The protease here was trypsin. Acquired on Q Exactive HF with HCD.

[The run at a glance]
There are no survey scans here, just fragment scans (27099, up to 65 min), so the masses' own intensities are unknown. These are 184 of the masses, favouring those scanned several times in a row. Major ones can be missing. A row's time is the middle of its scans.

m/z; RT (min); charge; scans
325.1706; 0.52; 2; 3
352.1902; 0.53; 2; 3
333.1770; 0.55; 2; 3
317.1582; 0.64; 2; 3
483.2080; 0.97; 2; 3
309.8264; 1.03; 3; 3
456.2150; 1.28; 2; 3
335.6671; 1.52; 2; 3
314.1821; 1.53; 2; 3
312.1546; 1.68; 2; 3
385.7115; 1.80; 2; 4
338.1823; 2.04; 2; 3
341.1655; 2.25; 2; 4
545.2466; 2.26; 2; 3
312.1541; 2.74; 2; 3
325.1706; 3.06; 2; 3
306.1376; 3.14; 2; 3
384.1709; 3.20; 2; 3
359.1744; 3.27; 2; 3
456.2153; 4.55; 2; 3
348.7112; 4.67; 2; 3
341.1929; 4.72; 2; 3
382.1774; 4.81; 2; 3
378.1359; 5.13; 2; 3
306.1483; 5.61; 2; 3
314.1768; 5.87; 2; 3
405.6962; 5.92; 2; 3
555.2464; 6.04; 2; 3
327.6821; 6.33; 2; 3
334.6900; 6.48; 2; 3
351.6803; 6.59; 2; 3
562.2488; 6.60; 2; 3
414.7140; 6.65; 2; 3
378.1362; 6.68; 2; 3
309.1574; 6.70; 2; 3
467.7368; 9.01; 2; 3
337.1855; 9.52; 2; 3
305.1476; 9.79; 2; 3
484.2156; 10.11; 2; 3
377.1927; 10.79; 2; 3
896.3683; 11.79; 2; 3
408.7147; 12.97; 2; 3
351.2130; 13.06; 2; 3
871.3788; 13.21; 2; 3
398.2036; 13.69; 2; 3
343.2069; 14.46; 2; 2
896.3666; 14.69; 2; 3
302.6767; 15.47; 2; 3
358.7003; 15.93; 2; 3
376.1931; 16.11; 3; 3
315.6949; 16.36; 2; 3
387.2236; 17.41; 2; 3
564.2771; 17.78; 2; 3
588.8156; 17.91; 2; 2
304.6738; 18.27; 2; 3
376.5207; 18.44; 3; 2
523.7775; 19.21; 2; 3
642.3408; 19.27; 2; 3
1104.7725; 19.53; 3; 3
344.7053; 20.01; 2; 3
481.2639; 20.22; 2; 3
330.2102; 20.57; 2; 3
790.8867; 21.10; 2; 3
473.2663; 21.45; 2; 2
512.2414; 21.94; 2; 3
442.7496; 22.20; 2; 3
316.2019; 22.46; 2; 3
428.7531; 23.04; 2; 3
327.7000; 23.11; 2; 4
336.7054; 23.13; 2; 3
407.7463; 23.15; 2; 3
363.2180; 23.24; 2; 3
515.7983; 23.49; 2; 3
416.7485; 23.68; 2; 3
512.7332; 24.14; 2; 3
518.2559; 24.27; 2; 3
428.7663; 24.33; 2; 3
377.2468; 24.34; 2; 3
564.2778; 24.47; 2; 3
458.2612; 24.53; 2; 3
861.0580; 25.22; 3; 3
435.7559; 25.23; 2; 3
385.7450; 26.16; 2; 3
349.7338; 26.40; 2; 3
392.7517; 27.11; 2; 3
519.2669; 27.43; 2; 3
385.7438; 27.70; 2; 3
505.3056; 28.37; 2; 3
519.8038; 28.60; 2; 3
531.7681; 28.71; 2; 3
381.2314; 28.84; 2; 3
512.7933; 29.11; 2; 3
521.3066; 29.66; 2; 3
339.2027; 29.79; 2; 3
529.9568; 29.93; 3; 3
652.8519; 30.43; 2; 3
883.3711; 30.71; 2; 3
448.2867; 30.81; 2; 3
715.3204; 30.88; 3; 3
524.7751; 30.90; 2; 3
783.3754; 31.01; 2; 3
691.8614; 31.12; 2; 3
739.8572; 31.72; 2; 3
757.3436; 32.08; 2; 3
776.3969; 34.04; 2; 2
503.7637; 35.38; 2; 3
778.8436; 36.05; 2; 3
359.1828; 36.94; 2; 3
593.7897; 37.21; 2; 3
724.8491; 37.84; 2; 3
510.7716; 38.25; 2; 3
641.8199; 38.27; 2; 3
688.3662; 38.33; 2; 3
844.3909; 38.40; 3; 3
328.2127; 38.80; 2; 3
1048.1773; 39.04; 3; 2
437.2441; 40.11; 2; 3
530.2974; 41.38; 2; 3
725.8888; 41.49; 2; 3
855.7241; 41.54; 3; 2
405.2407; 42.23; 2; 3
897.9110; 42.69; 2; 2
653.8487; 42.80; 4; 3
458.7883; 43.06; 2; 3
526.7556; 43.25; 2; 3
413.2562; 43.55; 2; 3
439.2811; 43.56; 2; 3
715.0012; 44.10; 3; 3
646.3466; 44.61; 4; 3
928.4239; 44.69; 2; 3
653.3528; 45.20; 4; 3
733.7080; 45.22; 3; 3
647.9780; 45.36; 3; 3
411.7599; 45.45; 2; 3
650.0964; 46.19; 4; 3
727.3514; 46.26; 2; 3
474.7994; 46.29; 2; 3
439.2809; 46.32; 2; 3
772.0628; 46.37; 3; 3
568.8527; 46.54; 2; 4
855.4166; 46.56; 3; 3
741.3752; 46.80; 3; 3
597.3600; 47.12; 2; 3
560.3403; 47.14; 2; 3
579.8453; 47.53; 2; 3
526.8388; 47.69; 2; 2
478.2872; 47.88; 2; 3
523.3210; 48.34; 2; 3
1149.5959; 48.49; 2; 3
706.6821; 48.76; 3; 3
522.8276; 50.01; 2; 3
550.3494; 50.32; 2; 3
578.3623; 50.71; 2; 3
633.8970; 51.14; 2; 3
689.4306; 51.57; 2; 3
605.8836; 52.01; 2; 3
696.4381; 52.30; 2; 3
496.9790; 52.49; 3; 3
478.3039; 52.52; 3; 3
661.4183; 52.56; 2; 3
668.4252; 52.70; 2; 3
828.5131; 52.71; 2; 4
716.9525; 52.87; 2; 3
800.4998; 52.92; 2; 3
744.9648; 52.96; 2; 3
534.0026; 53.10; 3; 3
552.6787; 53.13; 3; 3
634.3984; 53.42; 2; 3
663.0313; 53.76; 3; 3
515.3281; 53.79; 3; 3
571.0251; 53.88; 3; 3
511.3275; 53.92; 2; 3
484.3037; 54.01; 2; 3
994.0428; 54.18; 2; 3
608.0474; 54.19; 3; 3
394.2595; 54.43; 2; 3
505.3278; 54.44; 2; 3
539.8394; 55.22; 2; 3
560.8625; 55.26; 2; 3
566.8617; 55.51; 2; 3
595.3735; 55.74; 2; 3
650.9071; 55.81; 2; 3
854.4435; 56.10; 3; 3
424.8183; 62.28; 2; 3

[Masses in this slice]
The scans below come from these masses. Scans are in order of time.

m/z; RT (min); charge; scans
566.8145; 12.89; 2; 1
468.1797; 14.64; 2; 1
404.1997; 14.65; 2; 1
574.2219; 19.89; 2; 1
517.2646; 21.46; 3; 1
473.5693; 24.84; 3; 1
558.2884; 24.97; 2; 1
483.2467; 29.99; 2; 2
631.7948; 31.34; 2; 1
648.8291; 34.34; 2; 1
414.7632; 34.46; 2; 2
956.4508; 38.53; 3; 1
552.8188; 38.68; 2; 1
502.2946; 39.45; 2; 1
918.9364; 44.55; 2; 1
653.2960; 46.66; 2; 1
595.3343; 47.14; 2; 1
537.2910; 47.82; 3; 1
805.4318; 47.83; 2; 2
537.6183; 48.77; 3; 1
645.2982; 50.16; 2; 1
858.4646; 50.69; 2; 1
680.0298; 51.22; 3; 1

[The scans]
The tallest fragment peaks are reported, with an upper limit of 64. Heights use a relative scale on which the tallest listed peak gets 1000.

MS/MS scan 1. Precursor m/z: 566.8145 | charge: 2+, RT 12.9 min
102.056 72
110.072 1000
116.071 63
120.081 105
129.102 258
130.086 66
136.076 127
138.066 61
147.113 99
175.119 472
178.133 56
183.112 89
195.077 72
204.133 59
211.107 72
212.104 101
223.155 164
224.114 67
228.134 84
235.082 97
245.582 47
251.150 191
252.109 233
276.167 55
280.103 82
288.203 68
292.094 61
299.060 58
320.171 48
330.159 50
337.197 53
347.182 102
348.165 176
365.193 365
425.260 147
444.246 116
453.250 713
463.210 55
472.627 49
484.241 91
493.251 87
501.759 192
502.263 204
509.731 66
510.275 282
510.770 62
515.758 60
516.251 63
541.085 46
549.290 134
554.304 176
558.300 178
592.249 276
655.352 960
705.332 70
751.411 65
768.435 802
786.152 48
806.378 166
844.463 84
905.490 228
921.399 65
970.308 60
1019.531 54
Peaks accounted for: 110.072 imm(H), 655.352 y(5), 768.435 y(6), 453.250 y(7)²⁺, 175.119 y(1), 365.193 b(3), 510.275 y(8)²⁺, 252.109 int(NH), 905.490 y(7), 502.263 y(8)-NH3²⁺ iso1, 501.759 y(8)-NH3²⁺, 251.150 int(HL), 558.300 precursor-NH3²⁺, 554.304 y(4), 348.165 b(3)-NH3, 223.155 int(HL-CO), 425.260 y(3), 444.246 y(7)-H2O²⁺, 347.182 b(3)-H2O, 228.134 b(2), 211.107 b(2)-NH3, 102.056 imm(E), 288.203 y(2), 224.114 int(NH-CO), 751.411 y(6)-NH3, 1019.531 y(8), 337.197 a(3)
Peptide: INHLTEHLR
Estimated confidence: 99%

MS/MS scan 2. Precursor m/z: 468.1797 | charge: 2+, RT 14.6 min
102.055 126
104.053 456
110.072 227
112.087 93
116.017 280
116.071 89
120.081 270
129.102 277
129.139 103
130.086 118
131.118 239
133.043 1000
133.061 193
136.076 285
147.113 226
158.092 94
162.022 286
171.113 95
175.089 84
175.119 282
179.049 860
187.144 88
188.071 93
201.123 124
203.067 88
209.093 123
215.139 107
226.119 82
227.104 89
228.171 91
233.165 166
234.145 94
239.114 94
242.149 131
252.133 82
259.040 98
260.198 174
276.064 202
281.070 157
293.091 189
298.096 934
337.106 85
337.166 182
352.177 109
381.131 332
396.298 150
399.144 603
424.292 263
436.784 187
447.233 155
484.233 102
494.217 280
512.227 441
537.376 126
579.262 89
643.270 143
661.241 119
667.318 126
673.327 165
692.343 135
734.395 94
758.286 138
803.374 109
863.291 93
Peaks accounted for: 133.043 a(1), 298.096 b(2), 179.049 y(1), 399.144 b(3), 104.053 imm(M), 512.227 b(4), 381.131 b(3)-H2O, 494.217 b(4)-H2O, 110.072 imm(H), 276.064 y(2)-NH3, 293.091 y(2), 643.270 b(5), 215.139 int(TI), 484.233 a(4), 239.114 int(HT), 187.144 int(TI-CO)
Peptide: C[+57.0215]HTIMNC[+57.0215]
Estimated confidence: 98%

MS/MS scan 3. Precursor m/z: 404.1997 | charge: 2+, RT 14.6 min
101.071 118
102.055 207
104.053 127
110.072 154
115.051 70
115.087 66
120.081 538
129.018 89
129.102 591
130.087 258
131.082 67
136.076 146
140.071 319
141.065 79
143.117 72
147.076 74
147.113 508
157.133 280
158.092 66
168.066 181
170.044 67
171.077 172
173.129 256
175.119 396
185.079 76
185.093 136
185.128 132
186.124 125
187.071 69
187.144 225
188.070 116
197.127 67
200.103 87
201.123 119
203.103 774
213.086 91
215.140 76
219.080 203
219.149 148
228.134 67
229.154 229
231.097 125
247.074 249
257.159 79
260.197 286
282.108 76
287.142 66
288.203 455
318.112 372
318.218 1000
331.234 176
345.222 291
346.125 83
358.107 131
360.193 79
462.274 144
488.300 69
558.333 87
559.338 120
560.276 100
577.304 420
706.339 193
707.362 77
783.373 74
Peaks accounted for: 203.103 a(2), 129.102 y(1)-H2O, 147.113 y(1), 577.304 y(5), 318.112 int(DMA), 260.197 y(2), 130.087 y(1)-NH3, 102.055 imm(E), 706.339 y(6), 331.234 y(3), 462.274 y(4), 104.053 imm(M), 231.097 b(2), 560.276 y(5)-NH3, 213.086 b(2)-H2O, 346.125 b(3)
Peptide: TEDMALK
Estimated confidence: 99%

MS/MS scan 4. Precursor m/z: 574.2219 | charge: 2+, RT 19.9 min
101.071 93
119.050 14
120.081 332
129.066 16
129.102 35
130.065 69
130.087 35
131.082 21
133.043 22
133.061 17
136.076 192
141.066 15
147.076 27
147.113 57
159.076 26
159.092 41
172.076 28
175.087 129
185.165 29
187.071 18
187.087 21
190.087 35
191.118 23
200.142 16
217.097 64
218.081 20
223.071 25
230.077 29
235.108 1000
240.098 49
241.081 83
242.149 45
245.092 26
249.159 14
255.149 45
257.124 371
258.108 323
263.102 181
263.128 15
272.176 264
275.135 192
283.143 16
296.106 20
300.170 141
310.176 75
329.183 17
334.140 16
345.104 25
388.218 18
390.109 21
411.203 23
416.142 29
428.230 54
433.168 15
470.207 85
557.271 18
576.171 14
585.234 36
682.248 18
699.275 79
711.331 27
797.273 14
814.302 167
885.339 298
Peaks accounted for: 235.108 a(2), 120.081 imm(F), 885.339 y(7), 136.076 imm(Y), 263.102 b(2), 814.302 y(6), 470.207 y(3), 699.275 y(5), 310.176 y(2), 147.113 y(1), 585.234 y(4), 130.087 y(1)-NH3, 129.102 y(1)-H2O, 416.142 int(ADND), 230.077 int(DN), 245.092 b(2)-H2O, 159.076 int(AD-CO), 345.104 int(DND), 133.043 imm(C(cam)), 390.109 int(NDC[+57.0215]), 187.071 int(AD), 682.248 y(5)-NH3, 334.140 b(3), 797.273 y(6)-NH3
Peptide: DFADNDC[+57.0215]YK
Estimated confidence: 99%

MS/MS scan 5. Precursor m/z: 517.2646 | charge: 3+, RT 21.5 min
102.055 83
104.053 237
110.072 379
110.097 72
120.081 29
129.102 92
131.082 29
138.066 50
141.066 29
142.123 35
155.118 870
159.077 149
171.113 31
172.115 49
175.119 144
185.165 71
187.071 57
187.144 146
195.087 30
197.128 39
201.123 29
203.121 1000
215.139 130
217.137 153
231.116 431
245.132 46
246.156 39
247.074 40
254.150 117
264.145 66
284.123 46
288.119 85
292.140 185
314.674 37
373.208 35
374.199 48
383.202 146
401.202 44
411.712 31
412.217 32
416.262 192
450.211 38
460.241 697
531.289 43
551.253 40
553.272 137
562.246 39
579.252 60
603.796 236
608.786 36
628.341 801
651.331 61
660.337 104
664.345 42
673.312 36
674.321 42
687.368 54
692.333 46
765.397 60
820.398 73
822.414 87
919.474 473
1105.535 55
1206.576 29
Peaks accounted for: 203.121 a(2), 628.341 y(6), 460.241 y(9)²⁺, 919.474 y(9), 231.116 b(2), 110.072 imm(H), 104.053 imm(M), 603.796 y(12)²⁺, 416.262 y(4), 292.140 int(PGH), 217.137 int(ML-CO), 159.077 int(TG), 383.202 y(7)²⁺, 187.144 int(LT-CO), 175.119 y(1), 553.272 y(11)²⁺, 215.139 int(LT), 660.337 y(13)²⁺, 822.414 y(8), 288.119 int(TGE), 102.055 imm(E), 651.331 y(13)-H2O²⁺, 765.397 y(7), 187.071 int(GE), 1105.535 y(11), 374.199 y(7)-H2O²⁺, 284.123 int(GEP), 245.132 int(ML), 401.202 int(LTGE), 531.289 y(5), 246.156 y(2), 197.128 int(LT-H2O), 314.674 y(6)²⁺, 412.217 y(8)²⁺ iso1, 411.712 y(8)²⁺, 171.113 int(AV), 195.087 int(GH), 1206.576 y(12), 141.066 int(TG-H2O), 131.082 int(TG-CO)
Peptide: VMLTGEPGHPDAVAR
Estimated confidence: 99%

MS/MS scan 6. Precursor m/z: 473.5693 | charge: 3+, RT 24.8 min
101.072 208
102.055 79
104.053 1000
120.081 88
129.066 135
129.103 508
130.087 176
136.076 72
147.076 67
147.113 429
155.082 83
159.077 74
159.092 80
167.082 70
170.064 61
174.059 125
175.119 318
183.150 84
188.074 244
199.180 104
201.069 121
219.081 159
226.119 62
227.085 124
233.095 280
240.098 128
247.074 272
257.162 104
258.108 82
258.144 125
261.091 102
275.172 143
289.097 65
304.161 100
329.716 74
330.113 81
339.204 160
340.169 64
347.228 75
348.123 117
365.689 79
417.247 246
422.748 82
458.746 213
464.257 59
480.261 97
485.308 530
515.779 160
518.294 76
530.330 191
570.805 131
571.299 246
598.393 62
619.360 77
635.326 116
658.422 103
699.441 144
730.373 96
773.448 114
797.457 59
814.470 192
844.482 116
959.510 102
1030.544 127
Peaks accounted for: 104.053 imm(M), 175.119 y(1), 233.095 a(2), 571.299 y(10)-NH3²⁺, 417.247 y(3), 101.072 imm(Q), 530.330 y(4), 515.779 y(9)²⁺, 570.805 y(10)-H2O²⁺, 1030.544 y(9), 844.482 y(7), 635.326 y(11)-H2O²⁺, 773.448 y(6), 658.422 y(5), 959.510 y(8), 261.091 b(2), 304.161 y(2), 480.261 y(8)²⁺, 258.108 int(ADA), 422.748 y(7)²⁺, 102.055 imm(E), 329.716 y(5)²⁺
Peptide: MEQADADKILER
Estimated confidence: 99%

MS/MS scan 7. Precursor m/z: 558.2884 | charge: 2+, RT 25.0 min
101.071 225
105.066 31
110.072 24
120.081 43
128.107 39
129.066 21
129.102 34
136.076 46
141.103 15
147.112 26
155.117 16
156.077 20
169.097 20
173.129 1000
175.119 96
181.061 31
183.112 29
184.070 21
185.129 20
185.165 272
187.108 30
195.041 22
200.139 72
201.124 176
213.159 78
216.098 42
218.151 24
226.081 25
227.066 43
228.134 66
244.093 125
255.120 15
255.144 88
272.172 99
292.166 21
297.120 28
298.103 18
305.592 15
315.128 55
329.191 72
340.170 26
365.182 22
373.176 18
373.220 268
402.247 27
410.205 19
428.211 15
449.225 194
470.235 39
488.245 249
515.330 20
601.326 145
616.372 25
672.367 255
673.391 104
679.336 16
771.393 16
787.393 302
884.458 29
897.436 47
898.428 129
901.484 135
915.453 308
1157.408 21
Peaks accounted for: 173.129 a(2), 915.453 y(8), 787.393 y(7), 373.220 y(3), 672.367 y(6), 488.245 y(4), 101.071 imm(Q), 449.225 y(8)-H2O²⁺, 201.124 b(2), 601.326 y(5), 898.428 y(8)-NH3, 244.093 int(QD), 272.172 y(2), 175.119 y(1), 255.144 y(2)-NH3, 315.128 int(QDA), 897.436 y(8)-H2O, 216.098 int(QD-CO), 470.235 y(4)-H2O, 183.112 b(2)-H2O, 292.166 y(5)-H2O²⁺, 185.129 int(AI), 428.211 int(IQDA)
Peptide: SIQDAIDTPR
Estimated confidence: 99%

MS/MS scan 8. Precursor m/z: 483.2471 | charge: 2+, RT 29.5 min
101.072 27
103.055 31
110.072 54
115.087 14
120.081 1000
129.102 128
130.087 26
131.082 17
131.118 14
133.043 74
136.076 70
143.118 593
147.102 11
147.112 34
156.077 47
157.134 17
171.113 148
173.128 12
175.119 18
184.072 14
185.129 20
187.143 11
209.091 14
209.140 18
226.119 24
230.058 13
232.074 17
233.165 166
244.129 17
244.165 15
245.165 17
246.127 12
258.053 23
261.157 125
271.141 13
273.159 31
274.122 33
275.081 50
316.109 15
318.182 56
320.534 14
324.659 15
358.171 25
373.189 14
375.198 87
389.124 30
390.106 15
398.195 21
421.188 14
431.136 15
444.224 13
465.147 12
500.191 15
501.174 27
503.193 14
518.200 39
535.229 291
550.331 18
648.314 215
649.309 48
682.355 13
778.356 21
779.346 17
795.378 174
Peaks accounted for: 120.081 imm(F), 143.118 a(2), 535.229 y(4), 648.314 y(5), 795.378 y(6), 171.113 b(2), 129.102 y(1)-H2O, 261.157 y(2), 375.198 y(3), 133.043 imm(C(cam)), 318.182 b(3), 275.081 int(C[+57.0215]N), 518.200 y(4)-NH3, 147.112 y(1), 274.122 int(LC[+57.0215]), 389.124 int(C[+57.0215]NN), 130.087 y(1)-NH3, 358.171 y(3)-NH3, 398.195 y(6)²⁺, 778.356 y(6)-NH3, 244.129 y(2)-NH3, 324.659 y(5)²⁺, 421.188 int(FLC[+57.0215]), 246.127 int(LC[+57.0215]-CO)
Peptide: GLFLC[+57.0215]NNK
Estimated confidence: 99%

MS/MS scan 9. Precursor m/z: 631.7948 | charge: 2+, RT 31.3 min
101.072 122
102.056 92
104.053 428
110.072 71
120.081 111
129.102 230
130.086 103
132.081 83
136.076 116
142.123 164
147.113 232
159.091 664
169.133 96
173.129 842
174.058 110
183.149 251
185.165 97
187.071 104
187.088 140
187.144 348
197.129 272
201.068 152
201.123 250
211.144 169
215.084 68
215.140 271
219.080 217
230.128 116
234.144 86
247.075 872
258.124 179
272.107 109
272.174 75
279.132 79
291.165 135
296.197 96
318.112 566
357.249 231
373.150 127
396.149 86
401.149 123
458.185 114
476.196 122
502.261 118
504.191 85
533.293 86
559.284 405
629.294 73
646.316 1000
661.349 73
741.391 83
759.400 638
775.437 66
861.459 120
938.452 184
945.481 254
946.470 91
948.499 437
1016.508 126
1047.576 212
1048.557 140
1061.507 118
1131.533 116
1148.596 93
Peaks accounted for: 646.316 y(7), 247.075 b(2), 173.129 int(LS-CO), 159.091 imm(W), 759.400 y(8), 318.112 b(3), 104.053 imm(M), 559.284 y(6), 945.481 y(9), 201.123 int(LS), 147.113 y(1), 129.102 y(1)-H2O, 219.080 a(2), 258.124 int(AW), 291.165 y(3), 373.150 int(DAW), 1016.508 y(10), 476.196 a(4), 502.261 y(5), 230.128 int(AW-CO), 1131.533 y(11), 187.071 int(DA), 130.086 y(1)-NH3, 234.144 y(2), 504.191 b(4), 741.391 y(8)-H2O, 629.294 y(7)-NH3
Peptide: MDAWLSGPNGSK
Estimated confidence: 99%

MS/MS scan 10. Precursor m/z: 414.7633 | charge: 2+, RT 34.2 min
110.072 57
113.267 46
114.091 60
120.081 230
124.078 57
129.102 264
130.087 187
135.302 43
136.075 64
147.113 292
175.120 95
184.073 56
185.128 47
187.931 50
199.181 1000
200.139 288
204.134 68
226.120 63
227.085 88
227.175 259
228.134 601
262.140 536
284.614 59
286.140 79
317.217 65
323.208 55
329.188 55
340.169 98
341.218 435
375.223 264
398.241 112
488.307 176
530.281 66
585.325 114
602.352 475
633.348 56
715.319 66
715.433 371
Peaks accounted for: 199.181 a(2), 228.134 int(LN), 262.140 y(2), 602.352 y(5), 341.218 b(3), 715.433 y(6), 147.113 y(1), 200.139 int(LN-CO), 375.223 y(3), 129.102 y(1)-H2O, 227.175 b(2), 130.087 y(1)-NH3, 488.307 y(4), 585.325 y(5)-NH3, 323.208 b(3)-H2O
Peptide: LLNLIDK
Estimated confidence: 99%

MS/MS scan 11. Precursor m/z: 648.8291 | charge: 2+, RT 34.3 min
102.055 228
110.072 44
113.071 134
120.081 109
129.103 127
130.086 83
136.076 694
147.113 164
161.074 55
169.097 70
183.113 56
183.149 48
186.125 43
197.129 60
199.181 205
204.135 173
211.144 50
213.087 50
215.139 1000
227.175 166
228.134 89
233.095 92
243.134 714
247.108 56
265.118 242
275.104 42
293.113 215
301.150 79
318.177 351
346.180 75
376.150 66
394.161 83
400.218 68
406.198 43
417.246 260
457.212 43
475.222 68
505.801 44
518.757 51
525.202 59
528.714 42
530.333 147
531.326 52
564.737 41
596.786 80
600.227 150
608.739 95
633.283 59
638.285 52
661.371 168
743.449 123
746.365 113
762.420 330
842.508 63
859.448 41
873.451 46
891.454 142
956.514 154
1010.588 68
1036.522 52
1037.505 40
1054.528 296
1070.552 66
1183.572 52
Peaks accounted for: 215.139 a(2), 243.134 b(2), 136.076 imm(Y), 318.177 y(3), 762.420 y(7), 1054.528 y(9), 417.246 y(4), 265.118 int(EY-CO), 102.055 imm(E), 293.113 int(EY), 204.135 y(2), 661.371 y(6), 147.113 y(1), 530.333 y(5), 891.454 y(8), 129.103 y(1)-H2O, 233.095 int(TM), 394.161 int(YET), 130.086 y(1)-NH3, 301.150 y(3)-NH3, 346.180 int(TMI), 475.222 int(ETMI), 400.218 y(4)-NH3, 376.150 int(YET-H2O), 525.202 int(YETM), 1036.522 y(9)-H2O, 1183.572 y(10), 518.757 y(9)-H2O²⁺, 873.451 y(8)-H2O, 186.125 y(2)-H2O, 406.198 b(3), 275.104 int(EY-H2O), 1037.505 y(9)-NH3
Peptide: LEYETMIVNGK
Estimated confidence: 99%

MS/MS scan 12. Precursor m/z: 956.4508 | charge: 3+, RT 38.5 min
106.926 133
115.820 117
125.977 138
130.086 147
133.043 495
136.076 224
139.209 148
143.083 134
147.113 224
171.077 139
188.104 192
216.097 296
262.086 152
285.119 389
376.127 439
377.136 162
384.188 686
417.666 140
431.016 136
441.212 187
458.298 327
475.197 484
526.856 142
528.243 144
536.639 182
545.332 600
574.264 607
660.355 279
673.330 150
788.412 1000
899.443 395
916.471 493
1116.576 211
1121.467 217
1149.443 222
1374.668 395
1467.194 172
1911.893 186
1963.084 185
Peaks accounted for: 788.412 y(8), 574.264 b(5), 545.332 y(5), 133.043 imm(C(cam)), 916.471 y(9), 475.197 b(4), 376.127 b(3), 899.443 y(9)-NH3, 1374.668 y(14), 458.298 y(4), 216.097 b(2), 660.355 y(6), 147.113 y(1), 136.076 imm(Y), 1116.576 y(11), 188.104 a(2), 262.086 int(TC[+57.0215]), 673.330 b(6), 130.086 y(1)-NH3
Peptide: NTC[+57.0215]VVVGYDNEEIGSNSIQGADSPTLK
Estimated confidence: 99%

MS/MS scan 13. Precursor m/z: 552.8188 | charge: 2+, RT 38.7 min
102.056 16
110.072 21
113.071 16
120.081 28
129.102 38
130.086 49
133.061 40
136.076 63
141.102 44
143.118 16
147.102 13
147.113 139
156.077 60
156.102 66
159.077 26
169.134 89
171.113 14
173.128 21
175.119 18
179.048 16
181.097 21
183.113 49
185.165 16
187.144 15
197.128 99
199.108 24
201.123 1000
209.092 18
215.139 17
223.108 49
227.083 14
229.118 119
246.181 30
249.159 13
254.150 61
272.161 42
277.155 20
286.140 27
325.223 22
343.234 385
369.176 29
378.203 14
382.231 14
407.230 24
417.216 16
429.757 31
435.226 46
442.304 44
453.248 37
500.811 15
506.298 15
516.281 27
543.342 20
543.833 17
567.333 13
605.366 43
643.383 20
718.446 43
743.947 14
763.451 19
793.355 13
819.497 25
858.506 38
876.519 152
Peaks accounted for: 201.123 a(2), 343.234 y(3), 876.519 y(8), 147.113 y(1), 229.118 b(2), 197.128 int(VP), 169.134 int(VP-CO), 136.076 imm(Y), 254.150 int(IGT-H2O), 130.086 y(1)-NH3, 435.226 int(GTLY), 442.304 y(4), 605.366 y(5), 718.446 y(6), 272.161 int(IGT), 129.102 y(1)-H2O, 858.506 y(8)-H2O, 429.757 y(8)-H2O²⁺, 246.181 y(2), 369.176 b(4)-H2O, 286.140 b(3), 159.077 int(GT), 819.497 y(7), 325.223 y(3)-H2O, 277.155 int(LY), 215.139 int(TL), 143.118 int(IG-CO), 187.144 int(TL-CO), 378.203 int(TLY), 171.113 int(IG), 249.159 int(LY-CO)
Peptide: DIGTLYVPVK
Estimated confidence: 99%

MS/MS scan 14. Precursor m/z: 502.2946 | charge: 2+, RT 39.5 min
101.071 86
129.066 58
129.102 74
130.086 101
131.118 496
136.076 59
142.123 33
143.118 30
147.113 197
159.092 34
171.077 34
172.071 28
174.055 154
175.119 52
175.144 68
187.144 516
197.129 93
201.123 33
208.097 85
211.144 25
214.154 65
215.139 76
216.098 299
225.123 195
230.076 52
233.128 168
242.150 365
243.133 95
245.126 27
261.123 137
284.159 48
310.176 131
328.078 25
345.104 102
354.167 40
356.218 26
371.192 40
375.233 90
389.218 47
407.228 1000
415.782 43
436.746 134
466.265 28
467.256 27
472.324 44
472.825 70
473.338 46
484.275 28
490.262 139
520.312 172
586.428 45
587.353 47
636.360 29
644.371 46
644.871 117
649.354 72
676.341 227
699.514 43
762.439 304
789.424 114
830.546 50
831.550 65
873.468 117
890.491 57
Peaks accounted for: 407.228 y(3), 242.150 b(2), 762.439 y(6), 147.113 y(1), 225.123 b(2)-NH3, 520.312 y(4), 233.128 int(PY-CO), 261.123 int(PY), 436.746 y(7)-H2O²⁺, 310.176 y(2), 873.468 y(7)-NH3, 130.086 y(1)-NH3, 243.133 int(LE), 101.071 imm(Q), 215.139 int(LE-CO), 129.102 y(1)-H2O, 649.354 y(5), 214.154 a(2), 136.076 imm(Y), 890.491 y(7), 389.218 y(3)-H2O, 371.192 int(QLE), 466.265 b(4)-H2O, 484.275 b(4), 356.218 int(LEI), 211.144 int(IP)
Peptide: LQLEIPYK
Estimated confidence: 99%

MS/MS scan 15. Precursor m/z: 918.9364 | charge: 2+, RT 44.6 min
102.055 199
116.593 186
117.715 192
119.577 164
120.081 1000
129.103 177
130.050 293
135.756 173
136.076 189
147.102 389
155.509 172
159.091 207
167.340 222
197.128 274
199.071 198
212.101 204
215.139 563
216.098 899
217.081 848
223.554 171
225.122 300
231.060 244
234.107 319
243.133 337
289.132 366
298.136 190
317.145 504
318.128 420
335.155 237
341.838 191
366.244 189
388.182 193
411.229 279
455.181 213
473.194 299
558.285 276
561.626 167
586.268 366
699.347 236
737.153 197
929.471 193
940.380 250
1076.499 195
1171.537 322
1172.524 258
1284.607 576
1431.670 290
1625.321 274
Peaks accounted for: 120.081 imm(F), 216.098 y(2)-H2O, 217.081 y(2)-NH3, 1284.607 b(11), 215.139 a(2), 317.145 y(3)-H2O, 318.128 y(3)-NH3, 289.132 int(C[+57.0215]K), 586.268 b(5), 243.133 b(2), 1171.537 b(10), 234.107 y(2), 225.122 b(2)-H2O, 1431.670 b(12), 558.285 int(PEAIF), 231.060 int(DD), 335.155 y(3), 455.181 b(4)-H2O, 102.055 a(1), 388.182 y(4)-H2O, 298.136 int(PEA)
Peptide: ELDDIC[+57.0215]KPEAIFATNT
Estimated confidence: 99%

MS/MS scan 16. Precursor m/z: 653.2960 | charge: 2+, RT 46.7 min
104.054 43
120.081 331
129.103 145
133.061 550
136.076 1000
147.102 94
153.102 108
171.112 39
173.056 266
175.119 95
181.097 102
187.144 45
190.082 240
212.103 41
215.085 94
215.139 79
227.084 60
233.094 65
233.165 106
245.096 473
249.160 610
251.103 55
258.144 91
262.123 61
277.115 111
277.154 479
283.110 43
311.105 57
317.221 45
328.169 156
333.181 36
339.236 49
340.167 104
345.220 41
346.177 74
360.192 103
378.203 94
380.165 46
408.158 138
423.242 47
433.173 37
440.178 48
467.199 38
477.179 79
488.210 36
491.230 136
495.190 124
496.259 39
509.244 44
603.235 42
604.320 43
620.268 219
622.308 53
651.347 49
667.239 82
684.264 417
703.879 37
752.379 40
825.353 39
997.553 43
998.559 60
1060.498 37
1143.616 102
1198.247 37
Peaks accounted for: 136.076 imm(Y), 249.160 a(2), 133.061 y(1), 277.154 b(2), 245.096 int(PM[+15.9949]), 684.264 y(6), 173.056 y(2)-NH3, 190.082 y(2), 620.268 y(6)-CH4SO, 328.169 int(LMT-H2O), 408.158 int(PM[+15.9949]Y), 491.230 b(4)-H2O, 495.190 int(PM[+15.9949]YS), 277.115 y(3), 215.085 int(MT-H2O), 667.239 y(6)-NH3, 215.139 int(TL), 346.177 int(LMT), 233.094 int(MT), 311.105 int(M[+15.9949]Y), 251.103 int(YS), 440.178 y(4), 187.144 int(TL-CO), 509.244 b(4), 104.054 imm(M), 604.320 b(5)-H2O, 283.110 int(M[+15.9949]Y-CO)
Peptide: YLMTLPM[+15.9949]YSGN
Estimated confidence: 99%

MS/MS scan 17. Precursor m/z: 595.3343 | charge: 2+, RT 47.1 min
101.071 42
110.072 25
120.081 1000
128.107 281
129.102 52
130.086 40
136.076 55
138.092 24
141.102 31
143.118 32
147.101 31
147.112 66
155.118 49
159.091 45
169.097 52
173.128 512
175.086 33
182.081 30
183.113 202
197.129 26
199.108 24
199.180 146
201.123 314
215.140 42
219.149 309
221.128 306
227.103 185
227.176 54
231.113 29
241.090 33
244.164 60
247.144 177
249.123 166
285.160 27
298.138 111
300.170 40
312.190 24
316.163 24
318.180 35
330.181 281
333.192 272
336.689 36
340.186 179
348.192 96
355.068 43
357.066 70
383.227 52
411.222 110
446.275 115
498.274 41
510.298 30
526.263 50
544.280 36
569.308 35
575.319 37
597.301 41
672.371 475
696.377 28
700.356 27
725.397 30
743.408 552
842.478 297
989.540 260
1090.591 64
Peaks accounted for: 120.081 imm(F), 743.408 y(6), 173.128 a(2), 672.371 y(5), 201.123 b(2), 219.149 int(FV-CO), 221.128 int(TF-CO), 842.478 y(7), 330.181 b(3)-H2O, 333.192 y(2), 989.540 y(8), 183.113 b(2)-H2O, 227.103 int(PE), 340.186 int(PEI), 247.144 int(FV), 249.123 int(TF), 446.275 y(3), 298.138 int(APE), 411.222 int(APEI), 348.192 b(3), 147.112 y(1), 1090.591 y(9), 169.097 int(AP), 129.102 y(1)-H2O, 526.263 int(PEIW), 159.091 imm(W), 300.170 int(IW), 130.086 y(1)-NH3, 575.319 y(4), 336.689 y(5)²⁺, 318.180 int(FVA), 141.102 int(AP-CO), 725.397 y(6)-H2O, 231.113 int(TF-H2O), 199.108 int(PE-CO), 316.163 y(2)-NH3
Peptide: VTFVAPEIWK
Estimated confidence: 99%

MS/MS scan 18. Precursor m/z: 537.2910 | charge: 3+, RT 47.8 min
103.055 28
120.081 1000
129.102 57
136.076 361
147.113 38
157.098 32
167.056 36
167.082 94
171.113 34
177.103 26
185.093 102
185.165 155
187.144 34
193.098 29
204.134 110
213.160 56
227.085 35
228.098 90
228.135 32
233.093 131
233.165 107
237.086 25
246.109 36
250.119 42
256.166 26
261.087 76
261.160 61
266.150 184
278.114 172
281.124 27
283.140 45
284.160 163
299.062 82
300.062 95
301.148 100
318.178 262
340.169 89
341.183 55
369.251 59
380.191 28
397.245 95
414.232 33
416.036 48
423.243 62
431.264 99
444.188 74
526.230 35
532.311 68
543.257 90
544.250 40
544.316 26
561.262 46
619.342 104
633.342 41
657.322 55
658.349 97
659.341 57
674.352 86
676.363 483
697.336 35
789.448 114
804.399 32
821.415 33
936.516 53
Peaks accounted for: 120.081 imm(F), 676.363 y(7), 136.076 imm(Y), 318.178 y(3), 266.150 int(PSV-H2O), 278.114 b(2), 284.160 int(PSV), 185.165 int(VI-CO), 789.448 y(8), 204.134 y(2), 233.165 int(IF-CO), 619.342 y(6), 185.093 int(PS), 301.148 y(3)-NH3, 431.264 y(4), 658.349 y(7)-H2O, 397.245 int(PSVI), 167.082 int(PS-H2O), 543.257 b(5)-H2O, 228.098 int(GST-H2O), 674.352 b(6), 261.087 b(2)-NH3, 444.188 b(4)-H2O, 532.311 y(5), 261.160 int(IF), 659.341 y(7)-NH3, 129.102 y(1)-H2O, 213.160 int(VI), 657.322 b(6)-NH3, 936.516 y(9), 561.262 b(5), 250.119 a(2), 147.113 y(1), 246.109 int(GST), 171.113 int(LG), 414.232 y(4)-NH3, 821.415 b(7), 157.098 int(PS-CO), 228.135 int(IN), 804.399 b(7)-NH3, 544.316 int(PSVIF)
Peptide: YNPSVIFLGSTINGK
Estimated confidence: 99%

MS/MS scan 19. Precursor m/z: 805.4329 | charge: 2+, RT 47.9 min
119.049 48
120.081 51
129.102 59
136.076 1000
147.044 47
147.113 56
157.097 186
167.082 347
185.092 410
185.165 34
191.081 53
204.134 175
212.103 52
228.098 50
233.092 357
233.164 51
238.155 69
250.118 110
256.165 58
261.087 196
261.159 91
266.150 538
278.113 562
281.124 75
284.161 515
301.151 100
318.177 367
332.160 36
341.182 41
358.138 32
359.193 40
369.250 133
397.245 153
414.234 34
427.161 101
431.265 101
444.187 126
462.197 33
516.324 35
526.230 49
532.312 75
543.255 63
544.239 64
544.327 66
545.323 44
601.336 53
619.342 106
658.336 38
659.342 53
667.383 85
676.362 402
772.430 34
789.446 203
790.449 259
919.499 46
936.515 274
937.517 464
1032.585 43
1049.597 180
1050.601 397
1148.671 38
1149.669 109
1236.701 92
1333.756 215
Same neutral mass as scan 18, in a different charge state and at about the same time. The peaks in common include that scan's y(2), y(3), y(4), y(5), y(6), y(7), y(8) and y(9).
Peaks accounted for: 136.076 imm(Y), 278.113 b(2), 266.150 int(PSV-H2O), 284.161 int(PSV), 185.092 int(PS), 676.362 y(7), 318.177 y(3), 167.082 int(PS-H2O), 936.515 y(9), 789.446 y(8), 261.087 b(2)-NH3, 157.097 int(PS-CO), 1049.597 y(10), 204.134 y(2), 397.245 int(PSVI), 444.187 b(4)-H2O, 250.118 a(2), 619.342 y(6), 431.265 y(4), 301.151 y(3)-NH3, 261.159 int(IF), 532.312 y(5), 544.239 b(5)-NH3, 543.255 b(5)-H2O, 129.102 y(1)-H2O, 147.113 y(1), 659.342 y(7)-NH3, 601.336 y(6)-H2O, 212.103 int(NP), 120.081 imm(F), 233.164 int(IF-CO), 359.193 int(LGST), 1148.671 y(11), 414.234 y(4)-NH3, 462.197 b(4), 358.138 b(3)-NH3
Peptide: YNPSVIFLGSTINGK
Estimated confidence: 99%

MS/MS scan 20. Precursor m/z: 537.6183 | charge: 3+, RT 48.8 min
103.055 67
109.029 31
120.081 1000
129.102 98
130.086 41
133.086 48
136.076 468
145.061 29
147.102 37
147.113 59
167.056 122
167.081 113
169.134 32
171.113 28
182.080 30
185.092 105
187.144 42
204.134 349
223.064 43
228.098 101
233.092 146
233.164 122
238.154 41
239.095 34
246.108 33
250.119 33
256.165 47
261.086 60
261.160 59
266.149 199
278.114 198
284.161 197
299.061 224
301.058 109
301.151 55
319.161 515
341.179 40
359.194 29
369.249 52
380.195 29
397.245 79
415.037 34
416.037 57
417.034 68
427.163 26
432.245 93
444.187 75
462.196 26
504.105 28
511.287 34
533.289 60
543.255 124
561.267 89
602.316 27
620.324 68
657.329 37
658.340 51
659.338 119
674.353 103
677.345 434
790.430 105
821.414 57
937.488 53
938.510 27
Relative to scan 19, the neutral mass is about 0.98 Da heavier. Shared peaks include that scan's b(2), b(4), y(1) and y(2). Moved by the same mass: that scan's y(3) to 319.161, y(4) to 432.245, y(5) to 533.289, y(6) to 620.324, y(7) to 677.345.
Peaks accounted for: 120.081 imm(F), 319.161 y(3), 136.076 imm(Y), 677.345 y(7), 204.134 y(2), 266.149 int(PSV-H2O), 278.114 b(2), 284.161 int(PSV), 543.255 b(5)-H2O, 233.164 int(IF-CO), 659.338 y(7)-H2O, 167.081 int(PS-H2O), 790.430 y(8), 185.092 int(PS), 674.353 b(6), 228.098 int(GST-H2O), 129.102 y(1)-H2O, 432.245 y(4), 561.267 b(5), 397.245 int(PSVI), 444.187 b(4)-H2O, 620.324 y(6), 533.289 y(5), 261.086 b(2)-NH3, 147.113 y(1), 261.160 int(IF), 821.414 b(7), 301.151 y(3)-H2O, 130.086 y(1)-NH3, 657.329 b(6)-NH3, 250.119 a(2), 246.108 int(GST), 359.194 int(LGST), 145.061 int(GS), 171.113 int(LG), 602.316 y(6)-H2O, 462.196 b(4)
Peptide: YNPSVIFLGSTIN[+0.9840]GK
Estimated confidence: 99%

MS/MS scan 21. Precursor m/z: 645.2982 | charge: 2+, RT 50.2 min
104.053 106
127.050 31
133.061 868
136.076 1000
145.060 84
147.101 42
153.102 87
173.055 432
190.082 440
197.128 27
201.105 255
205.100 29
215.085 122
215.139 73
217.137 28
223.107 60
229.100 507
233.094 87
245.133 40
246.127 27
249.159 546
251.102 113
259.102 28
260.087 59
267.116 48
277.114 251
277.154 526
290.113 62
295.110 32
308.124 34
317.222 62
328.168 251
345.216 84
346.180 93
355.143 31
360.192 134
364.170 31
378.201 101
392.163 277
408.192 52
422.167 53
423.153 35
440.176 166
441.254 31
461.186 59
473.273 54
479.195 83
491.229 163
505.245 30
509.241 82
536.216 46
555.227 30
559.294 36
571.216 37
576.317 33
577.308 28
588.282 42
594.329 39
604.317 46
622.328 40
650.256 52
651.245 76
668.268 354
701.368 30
Relative to scan 16, this peptide measures about 16.00 Da lighter. The peaks in common include scan 16's b(2), b(4), y(1), y(2), y(3) and y(4). Shifted by that mass: scan 16's y(6) to 668.268.
Peaks accounted for: 136.076 imm(Y), 133.061 y(1), 249.159 a(2), 277.154 b(2), 229.100 int(PM), 190.082 y(2), 173.055 y(2)-NH3, 668.268 y(6), 392.163 int(PMY), 201.105 int(PM-CO), 328.168 int(LMT-H2O), 277.114 y(3), 440.176 y(4), 491.229 b(4)-H2O, 215.085 int(MT-H2O), 251.102 int(YS), 104.053 imm(M), 346.180 int(LMT), 233.094 int(MT), 145.060 int(SG), 479.195 int(PMYS), 509.241 b(4), 651.245 y(6)-NH3, 215.139 int(TL), 290.113 int(YSG-H2O), 223.107 int(YS-CO), 260.087 y(3)-NH3, 422.167 y(4)-H2O, 408.192 b(3), 650.256 y(6)-H2O, 267.116 int(MY-CO), 536.216 int(PMYSG), 604.317 b(5)-H2O, 245.133 int(LM), 622.328 b(5), 594.329 a(5), 571.216 y(5), 423.153 y(4)-NH3, 308.124 int(YSG), 295.110 int(MY), 127.050 int(SG-H2O), 505.245 int(LPMY), 701.368 b(6)-H2O, 205.100 int(MT-CO), 259.102 y(3)-H2O, 217.137 int(LM-CO), 197.128 int(TL-H2O)
Peptide: YLMTLPMYSGN
Estimated confidence: 99%

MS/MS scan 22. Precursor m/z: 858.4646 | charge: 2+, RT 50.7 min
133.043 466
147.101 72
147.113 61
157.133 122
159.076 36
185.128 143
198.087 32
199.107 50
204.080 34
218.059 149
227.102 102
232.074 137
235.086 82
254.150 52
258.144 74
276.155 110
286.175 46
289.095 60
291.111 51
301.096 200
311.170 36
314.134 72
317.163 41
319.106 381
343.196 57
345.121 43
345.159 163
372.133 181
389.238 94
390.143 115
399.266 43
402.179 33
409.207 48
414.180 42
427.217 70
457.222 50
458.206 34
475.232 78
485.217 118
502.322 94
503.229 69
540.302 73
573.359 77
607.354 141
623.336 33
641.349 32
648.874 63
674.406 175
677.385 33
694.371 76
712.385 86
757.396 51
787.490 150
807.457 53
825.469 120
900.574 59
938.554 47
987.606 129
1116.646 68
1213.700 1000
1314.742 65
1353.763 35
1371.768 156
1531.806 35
Peaks accounted for: 1213.700 y(11), 133.043 imm(C(cam)), 319.106 int(C[+57.0215]GT), 301.096 int(C[+57.0215]GT-H2O), 674.406 y(6), 345.159 b(3), 1371.768 y(13), 787.490 y(7), 218.059 int(C[+57.0215]G), 185.128 b(2), 607.354 y(11)²⁺, 232.074 int(AC[+57.0215]), 987.606 y(9), 157.133 a(2), 485.217 b(5)-H2O, 390.143 int(AC[+57.0215]GT), 276.155 y(2), 227.102 int(PE), 389.238 y(3), 502.322 y(4), 475.232 a(5), 573.359 y(5), 258.144 y(2)-H2O, 540.302 int(PESII), 314.134 int(PES), 427.217 int(PESI), 503.229 b(5), 1116.646 y(10), 1314.742 y(12), 648.874 y(12)-H2O²⁺, 147.113 y(1), 289.095 int(AC[+57.0215]G), 900.574 y(8), 757.396 y(14)-H2O²⁺, 199.107 int(TP), 286.175 int(ITA), 317.163 a(3), 159.076 int(GT), 1531.806 y(14), 1353.763 y(13)-H2O, 204.080 int(AC[+57.0215]-CO), 402.179 b(4), 677.385 y(13)-H2O²⁺, 641.349 int(PESIIT)
Peptide: IAC[+57.0215]GTPESIITALIEK
Estimated confidence: 99%

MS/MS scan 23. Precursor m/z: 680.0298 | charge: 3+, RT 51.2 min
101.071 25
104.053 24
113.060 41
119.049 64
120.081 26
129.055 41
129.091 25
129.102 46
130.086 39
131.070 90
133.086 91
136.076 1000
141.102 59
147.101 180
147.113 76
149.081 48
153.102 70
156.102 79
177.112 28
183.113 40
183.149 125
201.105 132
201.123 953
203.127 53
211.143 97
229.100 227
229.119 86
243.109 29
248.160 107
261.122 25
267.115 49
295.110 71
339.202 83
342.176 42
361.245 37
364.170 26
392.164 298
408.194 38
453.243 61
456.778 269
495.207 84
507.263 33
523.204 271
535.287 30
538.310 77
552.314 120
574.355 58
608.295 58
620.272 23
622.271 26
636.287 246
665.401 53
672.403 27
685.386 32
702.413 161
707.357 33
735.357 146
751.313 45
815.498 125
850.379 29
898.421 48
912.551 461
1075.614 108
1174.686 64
Peaks accounted for: 136.076 imm(Y), 201.123 a(2), 912.551 y(8), 392.164 int(PMY), 523.204 int(PMYM), 456.778 y(8)²⁺, 636.287 int(PMYMI), 229.100 int(PM), 702.413 y(6), 735.357 int(PMYMIV), 201.105 int(PM-CO), 815.498 y(7), 183.149 int(IP-CO), 552.314 int(PLQNV), 1075.614 y(9), 248.160 y(2), 211.143 int(IP), 229.119 b(2), 339.202 int(PLQ), 538.310 y(9)²⁺, 147.113 y(1), 295.110 int(MY), 1174.686 y(10), 453.243 int(PLQN), 574.355 y(5), 665.401 int(PLQNVI), 267.115 int(MY-CO), 129.102 y(1)-H2O, 751.313 b(6), 342.176 int(QNV), 130.086 y(1)-NH3, 408.194 int(YMI), 361.245 y(3), 507.263 int(YMIV), 685.386 y(6)-NH3, 243.109 int(QN), 101.071 imm(Q), 261.122 int(YP), 104.053 imm(M), 620.272 b(5)
Peptide: DIPMYMIVYPLQNVITK
Estimated confidence: 99%

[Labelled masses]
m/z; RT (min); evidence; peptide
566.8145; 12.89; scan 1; INHLTEHLR
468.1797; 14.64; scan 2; C[+57.0215]HTIMNC[+57.0215]
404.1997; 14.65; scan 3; TEDMALK
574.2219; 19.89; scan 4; DFADNDC[+57.0215]YK
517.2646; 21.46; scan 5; VMLTGEPGHPDAVAR
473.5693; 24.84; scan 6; MEQADADKILER
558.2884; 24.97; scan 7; SIQDAIDTPR
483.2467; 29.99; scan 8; GLFLC[+57.0215]NNK
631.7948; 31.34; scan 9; MDAWLSGPNGSK
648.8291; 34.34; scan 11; LEYETMIVNGK
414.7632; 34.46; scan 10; LLNLIDK
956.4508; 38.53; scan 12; NTC[+57.0215]VVVGYDNEEIGSNSIQGADSPTLK
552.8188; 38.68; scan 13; DIGTLYVPVK
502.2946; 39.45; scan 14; LQLEIPYK
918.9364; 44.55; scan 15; ELDDIC[+57.0215]KPEAIFATNT
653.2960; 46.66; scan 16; YLMTLPM[+15.9949]YSGN
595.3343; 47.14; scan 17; VTFVAPEIWK
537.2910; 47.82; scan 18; YNPSVIFLGSTINGK
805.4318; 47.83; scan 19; YNPSVIFLGSTINGK
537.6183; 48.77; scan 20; YNPSVIFLGSTIN[+0.9840]GK
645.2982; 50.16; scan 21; YLMTLPMYSGN
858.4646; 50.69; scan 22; IAC[+57.0215]GTPESIITALIEK
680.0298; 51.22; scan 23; DIPMYMIVYPLQNVITK